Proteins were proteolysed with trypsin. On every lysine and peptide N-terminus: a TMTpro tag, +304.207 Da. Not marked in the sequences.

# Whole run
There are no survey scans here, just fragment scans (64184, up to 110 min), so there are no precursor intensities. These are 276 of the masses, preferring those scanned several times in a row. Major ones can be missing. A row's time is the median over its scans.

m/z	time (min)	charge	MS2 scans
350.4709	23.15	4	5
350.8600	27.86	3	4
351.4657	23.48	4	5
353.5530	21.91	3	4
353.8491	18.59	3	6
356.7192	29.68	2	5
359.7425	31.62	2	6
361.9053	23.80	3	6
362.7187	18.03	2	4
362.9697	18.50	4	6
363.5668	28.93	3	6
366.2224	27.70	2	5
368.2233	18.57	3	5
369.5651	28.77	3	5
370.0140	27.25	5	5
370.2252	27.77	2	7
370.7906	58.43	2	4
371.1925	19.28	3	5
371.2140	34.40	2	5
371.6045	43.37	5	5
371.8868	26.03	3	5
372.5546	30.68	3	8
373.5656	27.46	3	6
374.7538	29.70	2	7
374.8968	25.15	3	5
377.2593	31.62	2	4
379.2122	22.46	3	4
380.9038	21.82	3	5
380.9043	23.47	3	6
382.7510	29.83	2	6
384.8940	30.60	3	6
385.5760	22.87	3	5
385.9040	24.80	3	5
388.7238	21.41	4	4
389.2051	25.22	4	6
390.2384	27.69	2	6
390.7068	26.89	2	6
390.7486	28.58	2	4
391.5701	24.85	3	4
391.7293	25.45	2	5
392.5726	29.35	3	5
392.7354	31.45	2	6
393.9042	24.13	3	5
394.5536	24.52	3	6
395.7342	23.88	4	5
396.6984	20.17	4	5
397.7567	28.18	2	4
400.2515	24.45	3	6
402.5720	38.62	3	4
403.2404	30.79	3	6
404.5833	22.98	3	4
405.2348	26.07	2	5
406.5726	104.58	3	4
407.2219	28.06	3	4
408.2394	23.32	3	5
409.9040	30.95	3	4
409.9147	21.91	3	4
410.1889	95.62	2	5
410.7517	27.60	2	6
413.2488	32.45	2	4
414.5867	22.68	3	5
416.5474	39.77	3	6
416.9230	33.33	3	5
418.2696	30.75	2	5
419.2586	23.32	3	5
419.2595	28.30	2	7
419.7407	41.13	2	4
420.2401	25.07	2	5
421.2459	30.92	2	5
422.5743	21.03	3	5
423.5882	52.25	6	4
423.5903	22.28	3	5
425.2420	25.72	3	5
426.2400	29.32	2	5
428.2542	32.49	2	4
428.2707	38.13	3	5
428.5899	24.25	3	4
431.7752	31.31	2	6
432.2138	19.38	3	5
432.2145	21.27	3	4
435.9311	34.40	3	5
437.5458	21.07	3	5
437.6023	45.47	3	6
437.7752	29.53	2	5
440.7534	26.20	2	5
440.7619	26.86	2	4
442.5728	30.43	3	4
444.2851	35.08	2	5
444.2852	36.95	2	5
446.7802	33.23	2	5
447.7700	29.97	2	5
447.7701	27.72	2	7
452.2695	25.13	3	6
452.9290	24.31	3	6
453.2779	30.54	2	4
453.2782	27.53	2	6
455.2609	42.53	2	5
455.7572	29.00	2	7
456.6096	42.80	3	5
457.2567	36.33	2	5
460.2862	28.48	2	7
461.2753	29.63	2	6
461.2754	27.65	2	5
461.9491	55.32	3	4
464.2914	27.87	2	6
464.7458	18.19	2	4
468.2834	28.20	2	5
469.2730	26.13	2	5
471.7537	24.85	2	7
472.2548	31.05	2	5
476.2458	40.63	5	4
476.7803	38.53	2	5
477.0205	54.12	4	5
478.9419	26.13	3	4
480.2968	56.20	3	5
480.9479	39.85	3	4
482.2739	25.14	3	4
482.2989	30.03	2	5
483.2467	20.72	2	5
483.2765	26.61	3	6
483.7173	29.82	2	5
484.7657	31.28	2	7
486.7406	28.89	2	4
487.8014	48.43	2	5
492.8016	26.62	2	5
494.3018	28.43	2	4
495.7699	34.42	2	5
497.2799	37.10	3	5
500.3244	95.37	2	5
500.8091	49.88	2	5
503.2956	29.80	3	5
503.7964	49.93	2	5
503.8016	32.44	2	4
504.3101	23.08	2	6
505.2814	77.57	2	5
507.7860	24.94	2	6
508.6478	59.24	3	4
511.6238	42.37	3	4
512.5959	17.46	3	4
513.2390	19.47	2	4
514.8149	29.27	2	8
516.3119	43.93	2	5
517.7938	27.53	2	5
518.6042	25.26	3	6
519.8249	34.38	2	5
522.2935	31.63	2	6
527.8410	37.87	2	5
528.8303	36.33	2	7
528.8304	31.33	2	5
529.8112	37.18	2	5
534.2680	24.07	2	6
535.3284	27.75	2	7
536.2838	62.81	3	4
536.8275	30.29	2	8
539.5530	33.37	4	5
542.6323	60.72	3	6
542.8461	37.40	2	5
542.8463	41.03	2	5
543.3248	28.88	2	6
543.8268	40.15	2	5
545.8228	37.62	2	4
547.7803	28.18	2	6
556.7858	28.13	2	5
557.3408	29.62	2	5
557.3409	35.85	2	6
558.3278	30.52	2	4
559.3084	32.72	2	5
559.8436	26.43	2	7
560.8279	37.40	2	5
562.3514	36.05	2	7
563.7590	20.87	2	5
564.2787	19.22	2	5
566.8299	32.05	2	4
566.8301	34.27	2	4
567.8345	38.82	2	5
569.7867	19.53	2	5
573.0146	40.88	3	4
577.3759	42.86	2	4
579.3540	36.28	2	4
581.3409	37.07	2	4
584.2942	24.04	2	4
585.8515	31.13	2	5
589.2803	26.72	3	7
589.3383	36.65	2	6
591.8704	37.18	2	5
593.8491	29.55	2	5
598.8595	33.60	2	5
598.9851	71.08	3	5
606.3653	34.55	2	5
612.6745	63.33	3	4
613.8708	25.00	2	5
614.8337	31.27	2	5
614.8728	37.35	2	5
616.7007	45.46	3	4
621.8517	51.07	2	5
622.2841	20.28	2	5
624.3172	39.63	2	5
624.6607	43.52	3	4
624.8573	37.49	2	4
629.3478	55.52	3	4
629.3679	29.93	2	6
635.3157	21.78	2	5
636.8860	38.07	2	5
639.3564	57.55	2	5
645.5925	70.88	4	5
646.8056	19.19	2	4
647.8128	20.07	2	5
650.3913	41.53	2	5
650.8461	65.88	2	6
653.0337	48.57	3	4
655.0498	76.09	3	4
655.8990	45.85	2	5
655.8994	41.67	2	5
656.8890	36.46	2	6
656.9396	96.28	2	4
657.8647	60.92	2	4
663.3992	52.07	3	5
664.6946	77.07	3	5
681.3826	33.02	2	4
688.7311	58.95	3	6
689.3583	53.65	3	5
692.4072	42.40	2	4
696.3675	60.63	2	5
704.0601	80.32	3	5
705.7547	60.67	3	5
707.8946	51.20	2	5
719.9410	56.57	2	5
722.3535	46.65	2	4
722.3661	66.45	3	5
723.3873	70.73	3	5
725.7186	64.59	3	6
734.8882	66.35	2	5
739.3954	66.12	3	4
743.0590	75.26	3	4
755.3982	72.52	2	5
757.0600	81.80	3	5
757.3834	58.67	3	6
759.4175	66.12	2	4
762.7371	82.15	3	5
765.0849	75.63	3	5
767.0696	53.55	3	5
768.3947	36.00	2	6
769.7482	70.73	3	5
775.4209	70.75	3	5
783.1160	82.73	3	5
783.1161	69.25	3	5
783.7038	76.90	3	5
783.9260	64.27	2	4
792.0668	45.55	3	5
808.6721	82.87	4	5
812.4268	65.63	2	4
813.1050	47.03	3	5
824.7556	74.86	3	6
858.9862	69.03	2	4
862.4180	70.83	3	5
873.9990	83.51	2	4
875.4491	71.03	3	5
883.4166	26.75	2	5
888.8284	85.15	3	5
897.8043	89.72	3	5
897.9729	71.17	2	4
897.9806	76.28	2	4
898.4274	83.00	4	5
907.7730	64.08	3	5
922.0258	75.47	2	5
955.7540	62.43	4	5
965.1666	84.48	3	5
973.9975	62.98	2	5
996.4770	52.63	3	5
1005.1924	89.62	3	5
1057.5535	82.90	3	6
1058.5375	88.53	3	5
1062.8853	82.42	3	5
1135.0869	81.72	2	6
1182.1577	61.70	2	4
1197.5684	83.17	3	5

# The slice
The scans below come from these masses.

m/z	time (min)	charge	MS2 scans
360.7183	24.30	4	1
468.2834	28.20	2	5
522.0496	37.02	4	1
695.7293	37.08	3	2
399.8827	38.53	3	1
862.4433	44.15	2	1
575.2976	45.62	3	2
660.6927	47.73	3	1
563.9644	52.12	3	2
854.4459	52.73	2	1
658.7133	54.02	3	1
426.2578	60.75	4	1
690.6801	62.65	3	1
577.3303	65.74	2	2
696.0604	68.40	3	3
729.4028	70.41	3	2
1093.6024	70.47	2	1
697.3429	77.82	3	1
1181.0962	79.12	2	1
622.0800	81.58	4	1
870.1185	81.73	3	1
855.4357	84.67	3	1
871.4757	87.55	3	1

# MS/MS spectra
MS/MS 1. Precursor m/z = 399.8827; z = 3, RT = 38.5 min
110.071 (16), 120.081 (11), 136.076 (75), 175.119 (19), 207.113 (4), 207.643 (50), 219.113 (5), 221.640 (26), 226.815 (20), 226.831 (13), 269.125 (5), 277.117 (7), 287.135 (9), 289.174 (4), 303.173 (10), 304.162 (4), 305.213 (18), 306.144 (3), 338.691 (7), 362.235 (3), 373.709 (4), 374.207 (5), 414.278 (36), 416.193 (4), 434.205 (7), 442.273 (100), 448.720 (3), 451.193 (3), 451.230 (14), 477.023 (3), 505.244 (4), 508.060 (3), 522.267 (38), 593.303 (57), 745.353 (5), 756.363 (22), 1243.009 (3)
Interpreted peaks: 175.119 is y1 +R, 304.162 is y2 +E, 451.230 is y3 +F, 522.267 is y4 +A, 593.303 is y5 +A, 756.363 is y6 +Y, 442.273 is b1 +H, 221.640 is b1++, 303.173 is b2++ +Y, 338.691 is b3++ +A, 374.207 is b4++ +A, 287.135 is y2-NH3, 434.205 is y3-NH3, 505.244 is y4-NH3, 414.278 is a1, 219.113 is internal AF, 277.117 is internal FE, 306.144 is internal YAA, 110.071 is imm. H, 120.081 is imm. F, 136.076 is imm. Y, 305.213 is cleaved tag
Ranking: {"HYAAFER": "confident, 99%"}

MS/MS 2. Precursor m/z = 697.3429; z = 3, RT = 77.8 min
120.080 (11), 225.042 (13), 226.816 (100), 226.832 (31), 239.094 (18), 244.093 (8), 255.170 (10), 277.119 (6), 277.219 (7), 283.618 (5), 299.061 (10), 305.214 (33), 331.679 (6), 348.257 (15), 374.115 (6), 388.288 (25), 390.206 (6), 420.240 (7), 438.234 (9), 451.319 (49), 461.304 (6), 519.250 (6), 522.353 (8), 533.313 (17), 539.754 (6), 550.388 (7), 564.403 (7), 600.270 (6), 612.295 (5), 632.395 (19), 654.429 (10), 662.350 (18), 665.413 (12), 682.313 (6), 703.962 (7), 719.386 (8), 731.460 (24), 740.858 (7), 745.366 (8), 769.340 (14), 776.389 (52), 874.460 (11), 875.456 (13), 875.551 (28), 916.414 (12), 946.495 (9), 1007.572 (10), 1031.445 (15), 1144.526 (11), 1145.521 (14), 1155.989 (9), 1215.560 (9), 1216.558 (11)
Interpreted peaks: 390.206 is y3 +QSR, 519.250 is y4 +E, 682.313 is y5 +Y, 769.340 is y6 +S, 916.414 is y7 +F, 1031.445 is y8 +D, 1144.526 is y9 +L, 1215.560 is y10 +A, 533.313 is b2 +PM, 662.350 is b3 +E, 776.389 is b4 +N, 875.456 is b5 +V, 946.495 is b6 +A, 120.080 is imm. F, 305.214 is cleaved tag, 1145.521 is y9 isotope, 1216.558 is y10 isotope
Ranking: {"PMENVALDFSYEQSR": "confident, 99%"}

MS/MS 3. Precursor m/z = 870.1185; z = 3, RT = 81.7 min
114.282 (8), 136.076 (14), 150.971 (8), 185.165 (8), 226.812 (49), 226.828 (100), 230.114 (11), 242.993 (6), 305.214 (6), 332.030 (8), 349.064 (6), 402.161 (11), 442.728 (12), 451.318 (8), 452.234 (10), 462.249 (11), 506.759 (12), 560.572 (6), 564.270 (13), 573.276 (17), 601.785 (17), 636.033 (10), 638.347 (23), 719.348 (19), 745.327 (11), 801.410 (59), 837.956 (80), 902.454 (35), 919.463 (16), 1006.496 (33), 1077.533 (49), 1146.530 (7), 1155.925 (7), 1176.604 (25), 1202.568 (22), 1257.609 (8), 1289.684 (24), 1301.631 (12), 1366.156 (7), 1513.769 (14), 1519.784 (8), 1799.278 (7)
Interpreted peaks: 638.347 is b3 +GEF, 801.410 is b4 +Y, 902.454 is b5 +T, 1202.568 is b8 +QDG, 1301.631 is b9 +V, 1513.769 is b11 +LV, 402.161 is internal TQDG, 136.076 is imm. Y, 305.214 is cleaved tag
Ranking: {"GEFYTQDGVLVASTVQEGVM(ox)R with an M+2 precursor": "possible, 60%"}

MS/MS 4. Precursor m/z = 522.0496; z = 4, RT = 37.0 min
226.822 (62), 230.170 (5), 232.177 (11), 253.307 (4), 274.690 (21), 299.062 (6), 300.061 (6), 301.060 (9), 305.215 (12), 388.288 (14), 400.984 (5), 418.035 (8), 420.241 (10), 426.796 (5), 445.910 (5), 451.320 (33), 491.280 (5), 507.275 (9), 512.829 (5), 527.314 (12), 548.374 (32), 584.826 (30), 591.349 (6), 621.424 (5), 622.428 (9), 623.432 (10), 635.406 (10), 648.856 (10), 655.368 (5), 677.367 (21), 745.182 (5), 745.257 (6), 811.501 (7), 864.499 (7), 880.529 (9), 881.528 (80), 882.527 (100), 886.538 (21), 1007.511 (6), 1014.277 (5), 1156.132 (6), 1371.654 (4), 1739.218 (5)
Interpreted peaks: 451.320 is y1 +K, 548.374 is y2 +P, 274.690 is y2++, 635.406 is y3 +S, 507.275 is b2 +SD, 527.314 is b5++ +GGK, 584.826 is b6++ +D, 648.856 is b7++ +Q, 677.367 is b8++ +G, 305.215 is cleaved tag
Ranking: {"SDGGKDQGPSPK": "confident, 99%"}

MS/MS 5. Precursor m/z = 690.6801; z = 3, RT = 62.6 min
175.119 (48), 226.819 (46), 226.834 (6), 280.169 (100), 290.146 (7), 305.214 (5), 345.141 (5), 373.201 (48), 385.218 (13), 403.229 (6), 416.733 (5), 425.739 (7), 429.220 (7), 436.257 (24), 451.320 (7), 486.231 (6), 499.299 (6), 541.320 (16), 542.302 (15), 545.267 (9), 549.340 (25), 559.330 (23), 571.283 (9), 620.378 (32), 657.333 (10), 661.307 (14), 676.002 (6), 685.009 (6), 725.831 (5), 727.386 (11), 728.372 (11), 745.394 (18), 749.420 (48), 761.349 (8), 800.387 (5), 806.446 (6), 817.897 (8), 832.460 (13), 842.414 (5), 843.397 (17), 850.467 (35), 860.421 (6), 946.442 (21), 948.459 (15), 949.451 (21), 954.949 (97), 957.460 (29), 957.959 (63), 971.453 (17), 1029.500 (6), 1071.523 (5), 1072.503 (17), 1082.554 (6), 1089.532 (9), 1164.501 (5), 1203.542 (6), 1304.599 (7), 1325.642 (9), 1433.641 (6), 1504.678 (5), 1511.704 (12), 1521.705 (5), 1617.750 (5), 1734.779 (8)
Interpreted peaks: 175.119 is y1 +R, 290.146 is y2 +D, 559.330 is y4 +IR, 280.169 is y4++, 745.394 is y6 +AD, 373.201 is y6++, 860.421 is y7 +D, 1089.532 is y9 +TQ, 545.267 is y9++, 661.307 is y11++ +TM, 725.831 is y12++ +E, 1521.705 is y13 +A, 761.349 is y13++, 817.897 is y14++ +L, 436.257 is b1 +M, 549.340 is b2 +L, 620.378 is b3 +A, 749.420 is b4 +E, 850.467 is b5 +T, 1082.554 is b7 +MT, 1325.642 is b9 +QD, 1511.704 is b11 +AD, 948.459 is b14++ +IRD, 429.220 is y3-NH3, 541.320 is y4-H2O, 542.302 is y4-NH3, 657.333 is y5-NH3, 727.386 is y6-H2O, 728.372 is y6-NH3, 842.414 is y7-H2O, 843.397 is y7-NH3, 971.453 is y8-NH3, 486.231 is y8-NH3++, 1071.523 is y9-H2O, 1072.503 is y9-NH3, 1203.542 is y10-NH3, 1304.599 is y11-NH3, 1433.641 is y12-NH3, 1504.678 is y13-NH3, 1617.750 is y14-NH3, 832.460 is b5-H2O, 685.009 is precursor-NH3+++, 345.141 is internal TQD, 385.218 is internal DIR, 305.214 is cleaved tag
Ranking: {"MLAETMTQDADIRDR": "confident, 99%"}

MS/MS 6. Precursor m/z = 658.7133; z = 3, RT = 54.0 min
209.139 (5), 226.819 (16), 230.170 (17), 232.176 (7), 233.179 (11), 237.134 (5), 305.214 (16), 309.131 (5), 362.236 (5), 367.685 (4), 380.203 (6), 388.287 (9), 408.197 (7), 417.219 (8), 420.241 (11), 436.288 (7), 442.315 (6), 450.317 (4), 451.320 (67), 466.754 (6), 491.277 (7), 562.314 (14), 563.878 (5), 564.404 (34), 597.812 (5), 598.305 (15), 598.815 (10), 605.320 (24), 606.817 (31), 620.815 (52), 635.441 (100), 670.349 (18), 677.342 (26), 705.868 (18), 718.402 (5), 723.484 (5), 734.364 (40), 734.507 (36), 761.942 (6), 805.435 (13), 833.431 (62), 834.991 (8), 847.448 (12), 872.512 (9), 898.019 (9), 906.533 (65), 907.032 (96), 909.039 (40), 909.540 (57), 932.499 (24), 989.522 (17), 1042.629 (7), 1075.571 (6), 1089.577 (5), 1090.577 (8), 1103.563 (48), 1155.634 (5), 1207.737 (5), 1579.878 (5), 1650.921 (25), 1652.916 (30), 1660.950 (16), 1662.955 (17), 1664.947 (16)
Interpreted peaks: 451.320 is y1 +K, 564.404 is y2 +I, 635.441 is y3 +A, 734.507 is y4 +V, 436.288 is y5++ +H, 1042.629 is y7 +GN, 420.241 is b1 +D, 491.277 is b2 +A, 562.314 is b3 +A, 677.342 is b4 +D, 734.364 is b5 +G, 833.431 is b6 +V, 932.499 is b7 +V, 989.522 is b8 +G, 1103.563 is b9 +N, 620.815 is b10++ +H, 670.349 is b11++ +V, 705.868 is b12++ +A, 805.435 is a6, 1075.571 is a9, 209.139 is internal HV-CO, 237.134 is internal HV, 309.131 is internal GNH, 408.197 is internal VGNH, 305.214 is cleaved tag
Ranking: {"DAADGVVGNHVAIK": "confident, 99%"}

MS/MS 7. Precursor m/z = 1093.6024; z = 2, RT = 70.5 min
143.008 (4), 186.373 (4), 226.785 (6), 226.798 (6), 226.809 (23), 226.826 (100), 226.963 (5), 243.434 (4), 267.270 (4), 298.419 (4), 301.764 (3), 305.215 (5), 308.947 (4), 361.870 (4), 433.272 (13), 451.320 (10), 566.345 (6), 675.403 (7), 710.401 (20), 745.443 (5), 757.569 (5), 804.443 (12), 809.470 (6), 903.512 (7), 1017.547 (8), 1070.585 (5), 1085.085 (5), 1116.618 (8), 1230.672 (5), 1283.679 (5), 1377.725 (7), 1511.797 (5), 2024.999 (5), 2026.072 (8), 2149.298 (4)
Interpreted peaks: 451.320 is y1 +K, 566.345 is y2 +D, 710.401 is y4 +GS, 809.470 is y5 +V, 1070.585 is y7 +NF, 1283.679 is y9 +NV, 1511.797 is y11 +EV, 433.272 is b1 +Q, 675.403 is b3 +IE, 804.443 is b4 +E, 903.512 is b5 +V, 1017.547 is b6 +N, 1116.618 is b7 +V, 1230.672 is b8 +N, 1377.725 is b9 +F, 1085.085 is precursor-NH3++, 305.215 is cleaved tag
Ranking: {"QIEEVNVNFVGSDK": "confident, 99%"}

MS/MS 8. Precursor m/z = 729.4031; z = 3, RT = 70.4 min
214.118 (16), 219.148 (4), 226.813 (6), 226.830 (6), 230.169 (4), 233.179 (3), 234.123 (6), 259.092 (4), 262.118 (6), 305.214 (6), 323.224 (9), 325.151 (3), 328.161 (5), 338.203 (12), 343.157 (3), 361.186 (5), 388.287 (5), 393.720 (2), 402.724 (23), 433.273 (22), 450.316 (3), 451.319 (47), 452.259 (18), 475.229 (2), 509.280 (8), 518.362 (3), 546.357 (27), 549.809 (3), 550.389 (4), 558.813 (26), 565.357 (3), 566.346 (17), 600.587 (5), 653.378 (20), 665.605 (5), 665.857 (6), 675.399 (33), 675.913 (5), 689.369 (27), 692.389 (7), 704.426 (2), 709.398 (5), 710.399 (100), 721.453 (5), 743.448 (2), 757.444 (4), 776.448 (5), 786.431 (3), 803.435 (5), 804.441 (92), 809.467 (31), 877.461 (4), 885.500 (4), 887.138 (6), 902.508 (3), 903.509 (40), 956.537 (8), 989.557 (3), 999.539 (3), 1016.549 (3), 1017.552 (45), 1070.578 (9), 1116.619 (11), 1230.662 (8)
The same neutral mass as scan 7, in a different charge state and at about the same time. The peaks in common include that scan's b6, b7, b8, y1, y2, y4, y5 and y7.
Interpreted peaks: 451.319 is y1 +K, 566.346 is y2 +D, 653.378 is y3 +S, 710.399 is y4 +G, 809.467 is y5 +V, 956.537 is y6 +F, 1070.578 is y7 +N, 877.461 is y13++, 433.273 is b1 +Q, 546.357 is b2 +I, 675.399 is b3 +E, 804.441 is b4 +E, 903.509 is b5 +V, 1017.552 is b6 +N, 1116.619 is b7 +V, 1230.662 is b8 +N, 692.389 is y4-H2O, 786.431 is b4-H2O, 885.500 is b5-H2O, 999.539 is b6-H2O, 518.362 is a2, 776.448 is a4, 989.557 is a6, 214.118 is internal VN, 234.123 is internal NF-CO, 259.092 is internal EE, 262.118 is internal NF, 328.161 is internal NVN, 361.186 is internal VNF, 475.229 is internal NVNF, 305.214 is cleaved tag
Ranking: {"QIEEVNVNFVGSDK": "confident, 99%"}

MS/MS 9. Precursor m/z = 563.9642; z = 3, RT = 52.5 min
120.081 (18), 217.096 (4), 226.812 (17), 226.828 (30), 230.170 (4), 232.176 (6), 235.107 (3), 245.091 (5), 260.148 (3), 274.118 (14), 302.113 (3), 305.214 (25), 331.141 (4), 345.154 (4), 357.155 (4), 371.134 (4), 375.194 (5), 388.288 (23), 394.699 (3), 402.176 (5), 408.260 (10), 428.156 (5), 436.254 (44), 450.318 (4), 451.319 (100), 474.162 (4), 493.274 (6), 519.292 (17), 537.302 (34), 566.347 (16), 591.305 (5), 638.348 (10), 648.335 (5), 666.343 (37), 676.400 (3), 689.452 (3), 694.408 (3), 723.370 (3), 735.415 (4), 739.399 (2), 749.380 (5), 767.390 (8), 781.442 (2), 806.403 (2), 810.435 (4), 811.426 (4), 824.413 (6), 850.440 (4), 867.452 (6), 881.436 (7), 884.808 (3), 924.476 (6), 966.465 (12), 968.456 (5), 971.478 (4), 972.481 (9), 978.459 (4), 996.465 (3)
Interpreted peaks: no assignments
Ranking: no confident match

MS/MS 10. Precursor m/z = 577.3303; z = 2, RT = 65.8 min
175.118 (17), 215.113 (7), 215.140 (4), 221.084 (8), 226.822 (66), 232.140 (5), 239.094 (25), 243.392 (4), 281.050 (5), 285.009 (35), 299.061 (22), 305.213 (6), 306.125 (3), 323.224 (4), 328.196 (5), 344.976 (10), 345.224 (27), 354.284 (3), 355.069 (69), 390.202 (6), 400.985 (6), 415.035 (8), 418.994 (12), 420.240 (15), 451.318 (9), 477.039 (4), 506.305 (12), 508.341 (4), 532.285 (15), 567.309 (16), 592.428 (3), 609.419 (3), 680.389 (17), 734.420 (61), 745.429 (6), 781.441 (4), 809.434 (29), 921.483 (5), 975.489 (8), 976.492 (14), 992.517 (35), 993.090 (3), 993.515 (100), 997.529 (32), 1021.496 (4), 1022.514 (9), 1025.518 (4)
Interpreted peaks: 175.118 is y1 +R, 232.140 is y2 +G, 345.224 is y3 +I, 734.420 is y6 +FIE, 420.240 is b1 +D, 567.309 is b2 +F, 680.389 is b3 +I, 809.434 is b4 +E, 215.113 is y2-NH3, 328.196 is y3-NH3, 781.441 is a4, 390.202 is internal FIE, 305.213 is cleaved tag
Ranking: {"DFIEIGR": "confident, 99%"}

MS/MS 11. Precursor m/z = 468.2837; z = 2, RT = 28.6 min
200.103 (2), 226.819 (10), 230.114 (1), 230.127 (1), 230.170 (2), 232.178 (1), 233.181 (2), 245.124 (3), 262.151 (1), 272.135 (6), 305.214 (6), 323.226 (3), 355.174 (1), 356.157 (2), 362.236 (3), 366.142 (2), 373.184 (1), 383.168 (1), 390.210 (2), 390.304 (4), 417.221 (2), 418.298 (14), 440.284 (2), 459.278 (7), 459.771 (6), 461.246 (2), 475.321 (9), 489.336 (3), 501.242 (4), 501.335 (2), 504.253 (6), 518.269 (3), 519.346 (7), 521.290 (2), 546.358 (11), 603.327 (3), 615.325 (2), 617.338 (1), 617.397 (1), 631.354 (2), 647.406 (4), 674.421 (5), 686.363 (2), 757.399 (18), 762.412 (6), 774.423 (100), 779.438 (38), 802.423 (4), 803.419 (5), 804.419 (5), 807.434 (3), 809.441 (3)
Interpreted peaks: 262.151 is y2 +SR, 390.210 is y4 +AG, 461.246 is y5 +A, 475.321 is b2 +AV, 546.358 is b3 +A, 617.397 is b4 +A, 674.421 is b5 +G, 245.124 is y2-NH3, 373.184 is y4-NH3, 459.278 is precursor-H2O++, 459.771 is precursor-NH3++, 305.214 is cleaved tag
Ranking: {"AVAAGSR": "possible, 50%", "ITGAGGR": "unlikely, 10%"}

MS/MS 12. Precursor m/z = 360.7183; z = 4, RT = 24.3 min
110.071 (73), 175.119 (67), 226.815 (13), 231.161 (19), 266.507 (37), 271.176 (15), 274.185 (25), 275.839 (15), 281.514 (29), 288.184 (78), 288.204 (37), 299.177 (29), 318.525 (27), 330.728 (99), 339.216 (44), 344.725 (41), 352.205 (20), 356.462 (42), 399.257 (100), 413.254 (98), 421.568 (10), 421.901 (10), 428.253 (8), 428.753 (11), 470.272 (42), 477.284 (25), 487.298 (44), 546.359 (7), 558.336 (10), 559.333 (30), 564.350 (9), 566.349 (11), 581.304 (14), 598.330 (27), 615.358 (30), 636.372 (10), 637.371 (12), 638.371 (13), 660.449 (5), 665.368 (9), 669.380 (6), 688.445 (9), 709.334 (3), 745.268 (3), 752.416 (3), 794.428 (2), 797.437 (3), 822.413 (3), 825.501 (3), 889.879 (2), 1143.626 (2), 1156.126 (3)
Interpreted peaks: 175.119 is y1 +R, 288.204 is y2 +L, 487.298 is y4 +QA, 615.358 is y5 +Q, 752.416 is y6 +H, 231.161 is b1++ +R, 288.184 is b2++ +N, 688.445 is b3 +I, 344.725 is b3++, 825.501 is b4 +H, 413.254 is b4++, 275.839 is b4+++, 477.284 is b5++ +Q, 318.525 is b5+++, 271.176 is y2-NH3, 470.272 is y4-NH3, 598.330 is y5-NH3, 558.336 is b2-NH3, 660.449 is a3, 356.462 is precursor-NH3++++, 110.071 is imm. H
Ranking: {"RNIHQQALR": "confident, 99%"}

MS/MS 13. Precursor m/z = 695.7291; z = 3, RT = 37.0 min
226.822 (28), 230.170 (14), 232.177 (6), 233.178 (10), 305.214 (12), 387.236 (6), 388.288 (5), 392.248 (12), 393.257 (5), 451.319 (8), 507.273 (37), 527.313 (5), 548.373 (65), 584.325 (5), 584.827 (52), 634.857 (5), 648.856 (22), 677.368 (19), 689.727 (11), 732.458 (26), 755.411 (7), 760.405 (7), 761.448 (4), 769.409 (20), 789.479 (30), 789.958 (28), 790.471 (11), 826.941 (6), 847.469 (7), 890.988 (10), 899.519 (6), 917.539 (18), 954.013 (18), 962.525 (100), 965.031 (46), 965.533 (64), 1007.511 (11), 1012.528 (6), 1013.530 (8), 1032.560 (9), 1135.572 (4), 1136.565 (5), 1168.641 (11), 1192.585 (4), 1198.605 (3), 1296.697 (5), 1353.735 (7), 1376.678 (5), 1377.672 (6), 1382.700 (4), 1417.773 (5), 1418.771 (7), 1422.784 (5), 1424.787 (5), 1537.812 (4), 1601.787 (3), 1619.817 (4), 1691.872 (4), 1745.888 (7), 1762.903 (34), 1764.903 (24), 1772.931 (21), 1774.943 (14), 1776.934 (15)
Same neutral mass as scan 4, at another charge and at about the same time. Recurring here: that scan's b2, b5++, b6++, b7++, b8++, y1 and y2.
Interpreted peaks: 451.319 is y1 +K, 548.373 is y2 +P, 732.458 is y4 +PS, 789.479 is y5 +G, 917.539 is y6 +Q, 1032.560 is y7 +D, 761.448 is y9++ +GK, 789.958 is y10++ +G, 847.469 is y11++ +D, 392.248 is b1 +S, 507.273 is b2 +D, 527.313 is b5++ +GGK, 1168.641 is b6 +D, 584.827 is b6++, 1296.697 is b7 +Q, 648.856 is b7++, 1353.735 is b8 +G, 677.368 is b8++, 1537.812 is b10 +PS, 769.409 is b10++, 899.519 is y6-H2O, 760.405 is b10-H2O++, 689.727 is precursor-H2O+++, 305.214 is cleaved tag
Ranking: {"SDGGKDQGPSPK": "confident, 99%"}

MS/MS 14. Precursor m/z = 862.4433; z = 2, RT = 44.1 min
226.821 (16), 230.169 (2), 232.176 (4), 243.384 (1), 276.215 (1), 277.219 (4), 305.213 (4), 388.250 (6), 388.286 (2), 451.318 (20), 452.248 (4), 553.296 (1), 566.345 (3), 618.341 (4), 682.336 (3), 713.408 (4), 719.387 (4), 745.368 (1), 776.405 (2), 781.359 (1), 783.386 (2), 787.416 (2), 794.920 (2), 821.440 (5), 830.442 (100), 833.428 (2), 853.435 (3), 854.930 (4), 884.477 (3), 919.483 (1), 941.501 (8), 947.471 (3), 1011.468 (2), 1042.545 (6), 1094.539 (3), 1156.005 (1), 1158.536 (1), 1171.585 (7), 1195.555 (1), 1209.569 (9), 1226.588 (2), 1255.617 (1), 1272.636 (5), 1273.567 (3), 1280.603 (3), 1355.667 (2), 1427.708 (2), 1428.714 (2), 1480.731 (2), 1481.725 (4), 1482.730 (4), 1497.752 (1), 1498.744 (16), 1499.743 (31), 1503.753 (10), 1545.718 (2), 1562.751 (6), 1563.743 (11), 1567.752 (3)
Interpreted peaks: 451.318 is y1 +K, 566.345 is y2 +D, 713.408 is y3 +F, 884.477 is y5 +GN, 941.501 is y6 +G, 1042.545 is y7 +T, 1171.585 is y8 +E, 1272.636 is y9 +T, 452.248 is b1 +M(ox), 553.296 is b2 +T, 682.336 is b3 +E, 783.386 is b4 +T, 1011.468 is b7 +GGN, 1158.536 is b8 +F, 1273.567 is b9 +D, 1255.617 is y9-NH3, 618.341 is b3-CH4SO, 719.387 is b4-CH4SO, 776.405 is b5-CH4SO, 833.428 is b6-CH4SO, 947.471 is b7-CH4SO, 1094.539 is b8-CH4SO, 1209.569 is b9-CH4SO, 830.442 is precursor-CH4SO++, 853.435 is precursor-H2O++, 305.213 is cleaved tag
Ranking: {"M(ox)TETGGNFDK": "confident, 99%"}

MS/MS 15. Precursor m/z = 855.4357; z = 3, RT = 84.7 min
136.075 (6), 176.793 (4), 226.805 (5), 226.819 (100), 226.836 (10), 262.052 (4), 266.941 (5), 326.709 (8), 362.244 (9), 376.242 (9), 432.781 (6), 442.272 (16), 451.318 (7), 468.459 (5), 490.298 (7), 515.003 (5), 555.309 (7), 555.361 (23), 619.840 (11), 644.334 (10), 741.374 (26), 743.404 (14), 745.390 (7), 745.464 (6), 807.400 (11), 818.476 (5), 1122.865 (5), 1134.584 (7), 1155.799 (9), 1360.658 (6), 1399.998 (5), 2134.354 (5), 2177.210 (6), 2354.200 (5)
Interpreted peaks: 807.400 is y7, 442.272 is b1 +H, 555.361 is b2 +L, 326.709 is b3++ +P, 376.242 is b4++ +V, 432.781 is b5++ +L, 490.298 is b6++ +D, 741.374 is b10++, 644.334 is y6-CH4SO, 743.404 is y7-CH4SO, 1134.584 is y10-CH4SO, 136.075 is imm. Y
Ranking: {"HLPVLDEEEDYIVGM(ox)LSER": "probable, 90%"}

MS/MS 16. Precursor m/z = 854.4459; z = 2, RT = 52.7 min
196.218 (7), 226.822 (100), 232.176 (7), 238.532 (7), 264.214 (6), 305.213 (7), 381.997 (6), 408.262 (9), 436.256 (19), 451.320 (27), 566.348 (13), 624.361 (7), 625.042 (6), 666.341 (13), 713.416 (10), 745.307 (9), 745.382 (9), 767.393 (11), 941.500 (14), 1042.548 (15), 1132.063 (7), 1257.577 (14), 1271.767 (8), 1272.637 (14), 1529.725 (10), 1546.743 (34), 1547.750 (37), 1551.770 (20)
Against scan 14, this peptide measures about 15.99 Da lighter. The peaks in common include scan 14's y1, y2, y3, y6, y7 and y9. Shifted by that mass: scan 14's b1 to 436.256, b3 to 666.341, b4 to 767.393, b9 to 1257.577.
Interpreted peaks: 451.320 is y1 +K, 566.348 is y2 +D, 713.416 is y3 +F, 941.500 is y6 +GGN, 1042.548 is y7 +T, 1272.637 is y9 +TE, 436.256 is b1 +M, 666.341 is b3 +TE, 767.393 is b4 +T, 1257.577 is b9, 408.262 is a1, 305.213 is cleaved tag
Ranking: {"MTETGGNFDK": "confident, 99%"}

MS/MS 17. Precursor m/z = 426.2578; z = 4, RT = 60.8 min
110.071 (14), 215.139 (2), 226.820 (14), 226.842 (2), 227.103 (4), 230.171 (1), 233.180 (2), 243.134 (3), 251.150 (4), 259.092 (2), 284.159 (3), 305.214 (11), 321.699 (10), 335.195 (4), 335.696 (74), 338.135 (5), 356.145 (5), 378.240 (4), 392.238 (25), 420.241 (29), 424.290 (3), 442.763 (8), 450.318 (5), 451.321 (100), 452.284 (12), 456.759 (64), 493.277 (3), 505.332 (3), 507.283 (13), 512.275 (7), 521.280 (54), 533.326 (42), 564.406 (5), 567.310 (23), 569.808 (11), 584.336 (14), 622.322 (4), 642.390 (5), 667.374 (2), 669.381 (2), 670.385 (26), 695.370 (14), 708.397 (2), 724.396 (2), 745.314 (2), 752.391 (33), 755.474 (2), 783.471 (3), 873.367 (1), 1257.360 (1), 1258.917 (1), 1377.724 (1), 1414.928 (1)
Interpreted peaks: 451.321 is y1 +K, 564.406 is y2 +I, 420.241 is b1 +D, 533.326 is b2 +I, 670.385 is b3 +H, 335.696 is b3++, 783.471 is b4 +L, 392.238 is b4++, 456.759 is b5++ +E, 521.280 is b6++ +E, 569.808 is b7++ +P, 512.275 is b6-H2O++, 505.332 is a2, 642.390 is a3, 755.474 is a4, 215.139 is internal LE-CO, 227.103 is internal EP, 243.134 is internal LE, 251.150 is internal IH, 259.092 is internal EE, 338.135 is internal EEP-H2O, 356.145 is internal EEP, 493.277 is internal IHLE, 110.071 is imm. H, 305.214 is cleaved tag
Ranking: {"DIHLEEPIK": "confident, 99%"}

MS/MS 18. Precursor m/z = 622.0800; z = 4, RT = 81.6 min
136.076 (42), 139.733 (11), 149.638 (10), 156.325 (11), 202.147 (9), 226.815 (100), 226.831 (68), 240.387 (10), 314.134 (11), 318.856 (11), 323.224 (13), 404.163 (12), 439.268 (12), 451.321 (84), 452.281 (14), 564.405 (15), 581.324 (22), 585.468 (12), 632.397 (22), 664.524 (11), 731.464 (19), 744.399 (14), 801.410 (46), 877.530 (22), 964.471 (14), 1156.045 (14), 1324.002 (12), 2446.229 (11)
Interpreted peaks: 451.321 is y1 +K, 564.405 is y2 +I, 877.530 is y5 +PDT, 439.268 is y5++, 452.281 is b1 +F, 581.324 is b2 +E, 801.410 is b4 +YG, 964.471 is b5 +Y, 314.134 is internal PDT, 136.076 is imm. Y
Ranking: {"FEYGYVDDTTLPDTIK": "confident, 99%"}

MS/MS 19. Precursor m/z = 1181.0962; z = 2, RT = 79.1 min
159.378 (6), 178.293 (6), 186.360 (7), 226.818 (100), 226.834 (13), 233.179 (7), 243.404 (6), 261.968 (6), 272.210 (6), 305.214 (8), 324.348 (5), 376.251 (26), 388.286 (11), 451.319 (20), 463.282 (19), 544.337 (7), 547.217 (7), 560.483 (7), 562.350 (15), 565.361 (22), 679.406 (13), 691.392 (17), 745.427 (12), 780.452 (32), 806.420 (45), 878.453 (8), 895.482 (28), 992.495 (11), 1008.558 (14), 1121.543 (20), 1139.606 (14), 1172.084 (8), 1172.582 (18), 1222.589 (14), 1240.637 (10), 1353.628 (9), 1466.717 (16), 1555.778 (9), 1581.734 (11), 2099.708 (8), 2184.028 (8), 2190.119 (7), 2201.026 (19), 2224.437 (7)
Interpreted peaks: 451.319 is y1 +K, 565.361 is y2 +N, 679.406 is y3 +N, 780.452 is y4 +T, 895.482 is y5 +D, 1008.558 is y6 +I, 1139.606 is y7 +M, 1240.637 is y8 +T, 1555.778 is y10 +WE, 376.251 is b1 +A, 463.282 is b2 +S, 562.350 is b3 +V, 691.392 is b4 +E, 806.420 is b5 +D, 992.495 is b6 +W, 1121.543 is b7 +E, 1222.589 is b8 +T, 1353.628 is b9 +M, 1466.717 is b10 +I, 1581.734 is b11 +D, 878.453 is y5-NH3, 544.337 is b3-H2O, 1172.084 is precursor-H2O++, 1172.582 is precursor-NH3++, 305.214 is cleaved tag
Ranking: {"ASVEDWETMIDTNNK": "confident, 99%"}

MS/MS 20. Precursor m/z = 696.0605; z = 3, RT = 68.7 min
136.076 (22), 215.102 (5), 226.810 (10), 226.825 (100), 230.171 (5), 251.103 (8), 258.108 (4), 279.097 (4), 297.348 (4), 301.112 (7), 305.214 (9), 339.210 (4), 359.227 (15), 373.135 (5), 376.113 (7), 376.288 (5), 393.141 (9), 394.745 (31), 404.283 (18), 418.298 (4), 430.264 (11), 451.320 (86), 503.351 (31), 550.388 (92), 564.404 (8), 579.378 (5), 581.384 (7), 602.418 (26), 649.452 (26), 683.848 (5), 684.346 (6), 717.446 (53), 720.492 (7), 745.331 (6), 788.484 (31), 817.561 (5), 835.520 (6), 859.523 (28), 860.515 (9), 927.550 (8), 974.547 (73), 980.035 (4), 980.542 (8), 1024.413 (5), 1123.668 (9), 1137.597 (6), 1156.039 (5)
Interpreted peaks: 451.320 is y1 +K, 550.388 is y2 +V, 649.452 is y3 +V, 720.492 is y4 +A, 835.520 is y5 +D, 404.283 is b1 +V, 503.351 is b2 +V, 602.418 is b3 +V, 717.446 is b4 +D, 788.484 is b5 +A, 859.523 is b6 +A, 974.547 is b7 +D, 376.288 is a1, 215.102 is internal VD, 251.103 is internal DY-CO, 258.108 is internal DAA, 279.097 is internal DY, 301.112 is internal NDA, 373.135 is internal DAAD, 393.141 is internal DYN, 136.076 is imm. Y, 305.214 is cleaved tag
Ranking: {"VVVDAADYNDAVVK": "confident, 99%"}

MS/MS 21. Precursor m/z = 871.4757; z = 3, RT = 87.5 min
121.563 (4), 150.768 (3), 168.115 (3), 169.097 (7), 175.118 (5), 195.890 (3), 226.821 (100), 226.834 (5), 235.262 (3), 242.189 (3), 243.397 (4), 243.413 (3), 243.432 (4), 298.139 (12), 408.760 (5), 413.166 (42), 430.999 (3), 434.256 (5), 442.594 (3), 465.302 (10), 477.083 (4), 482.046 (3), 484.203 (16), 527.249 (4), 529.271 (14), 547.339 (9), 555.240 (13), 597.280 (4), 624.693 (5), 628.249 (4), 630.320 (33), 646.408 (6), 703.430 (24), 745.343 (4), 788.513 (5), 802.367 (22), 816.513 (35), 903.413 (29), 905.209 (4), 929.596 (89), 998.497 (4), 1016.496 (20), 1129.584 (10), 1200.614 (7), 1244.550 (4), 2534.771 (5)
Interpreted peaks: 175.118 is y1 +R, 529.271 is y5, 630.320 is y6 +T, 745.343 is y7 +D, 802.367 is y8 +G, 903.413 is y9 +T, 1016.496 is y10 +I, 1129.584 is y11 +L, 1200.614 is y12 +A, 434.256 is b1 +E, 547.339 is b2 +I, 646.408 is b3 +V, 703.430 is b4 +G, 816.513 is b5 +L, 929.596 is b6 +L, 788.513 is a5, 169.097 is internal PA, 298.139 is internal PAE, 413.166 is internal PAED, 484.203 is internal PAEDA, 555.240 is internal PAEDAA
Ranking: {"EIVGLLPAEDAALITGDTPGAER": "confident, 99%"}

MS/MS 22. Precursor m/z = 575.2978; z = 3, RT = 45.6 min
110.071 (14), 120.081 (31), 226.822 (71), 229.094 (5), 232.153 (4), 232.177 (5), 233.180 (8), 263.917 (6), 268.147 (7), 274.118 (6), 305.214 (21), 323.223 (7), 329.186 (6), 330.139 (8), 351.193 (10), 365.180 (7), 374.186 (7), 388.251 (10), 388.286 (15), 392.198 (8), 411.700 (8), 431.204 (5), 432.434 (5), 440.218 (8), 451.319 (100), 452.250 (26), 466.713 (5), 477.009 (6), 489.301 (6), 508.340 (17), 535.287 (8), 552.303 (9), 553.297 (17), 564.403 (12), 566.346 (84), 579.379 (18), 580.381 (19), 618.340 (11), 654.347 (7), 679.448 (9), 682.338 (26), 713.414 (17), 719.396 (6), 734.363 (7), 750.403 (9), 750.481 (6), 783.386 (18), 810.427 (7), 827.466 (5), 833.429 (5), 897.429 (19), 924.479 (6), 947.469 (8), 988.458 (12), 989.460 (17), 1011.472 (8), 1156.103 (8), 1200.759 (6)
The same neutral mass as scan 14, in a different charge state. Recurring here: that scan's b1, b2, b3, b4, b7, y1, y2 and y3.
Interpreted peaks: 451.319 is y1 +K, 566.346 is y2 +D, 713.414 is y3 +F, 452.250 is b1 +M(ox), 553.297 is b2 +T, 682.338 is b3 +E, 783.386 is b4 +T, 897.429 is b6 +GG, 1011.472 is b7 +N, 810.427 is y4-NH3, 924.479 is y6-NH3, 489.301 is b2-CH4SO, 535.287 is b2-H2O, 618.340 is b3-CH4SO, 833.429 is b6-CH4SO, 947.469 is b7-CH4SO, 654.347 is a3, 229.094 is internal GGN, 330.139 is internal TGGN, 120.081 is imm. F, 305.214 is cleaved tag
Ranking: {"M(ox)TETGGNFDK": "confident, 99%"}

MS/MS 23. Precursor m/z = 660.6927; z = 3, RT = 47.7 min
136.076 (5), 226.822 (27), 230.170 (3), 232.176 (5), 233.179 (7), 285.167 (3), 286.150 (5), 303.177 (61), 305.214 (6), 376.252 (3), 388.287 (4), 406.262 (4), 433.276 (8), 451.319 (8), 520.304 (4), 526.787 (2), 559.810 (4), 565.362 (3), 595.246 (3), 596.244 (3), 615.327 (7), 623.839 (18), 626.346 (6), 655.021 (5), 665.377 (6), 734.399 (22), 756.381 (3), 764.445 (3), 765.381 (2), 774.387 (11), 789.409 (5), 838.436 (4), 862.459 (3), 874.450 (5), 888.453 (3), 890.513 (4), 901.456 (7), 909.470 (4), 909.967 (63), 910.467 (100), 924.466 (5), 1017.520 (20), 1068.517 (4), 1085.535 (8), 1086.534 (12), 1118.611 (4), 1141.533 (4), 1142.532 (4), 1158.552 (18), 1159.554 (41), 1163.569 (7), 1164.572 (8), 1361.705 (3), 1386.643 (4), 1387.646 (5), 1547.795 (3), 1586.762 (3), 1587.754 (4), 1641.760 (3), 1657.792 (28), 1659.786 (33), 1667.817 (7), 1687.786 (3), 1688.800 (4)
Interpreted peaks: no assignments
Ranking: no peptide assigned

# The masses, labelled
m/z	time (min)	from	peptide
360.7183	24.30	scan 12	RNIHQQALR
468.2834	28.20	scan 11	AVAAGSR (uncertain)
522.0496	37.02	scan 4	SDGGKDQGPSPK
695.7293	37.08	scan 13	SDGGKDQGPSPK
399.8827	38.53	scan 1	HYAAFER
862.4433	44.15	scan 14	M(ox)TETGGNFDK
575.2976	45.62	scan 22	M(ox)TETGGNFDK
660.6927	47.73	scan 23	no label
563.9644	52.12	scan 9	no label
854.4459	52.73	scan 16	MTETGGNFDK
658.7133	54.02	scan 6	DAADGVVGNHVAIK
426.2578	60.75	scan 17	DIHLEEPIK
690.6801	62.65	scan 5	MLAETMTQDADIRDR
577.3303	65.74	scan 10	DFIEIGR
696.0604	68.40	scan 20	VVVDAADYNDAVVK
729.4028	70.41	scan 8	QIEEVNVNFVGSDK
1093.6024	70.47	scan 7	QIEEVNVNFVGSDK
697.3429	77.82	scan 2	PMENVALDFSYEQSR
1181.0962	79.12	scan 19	ASVEDWETMIDTNNK
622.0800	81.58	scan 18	FEYGYVDDTTLPDTIK
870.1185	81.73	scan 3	GEFYTQDGVLVASTVQEGVM(ox)R with an M+2 precursor (uncertain)
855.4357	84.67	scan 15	HLPVLDEEEDYIVGM(ox)LSER
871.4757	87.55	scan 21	EIVGLLPAEDAALITGDTPGAER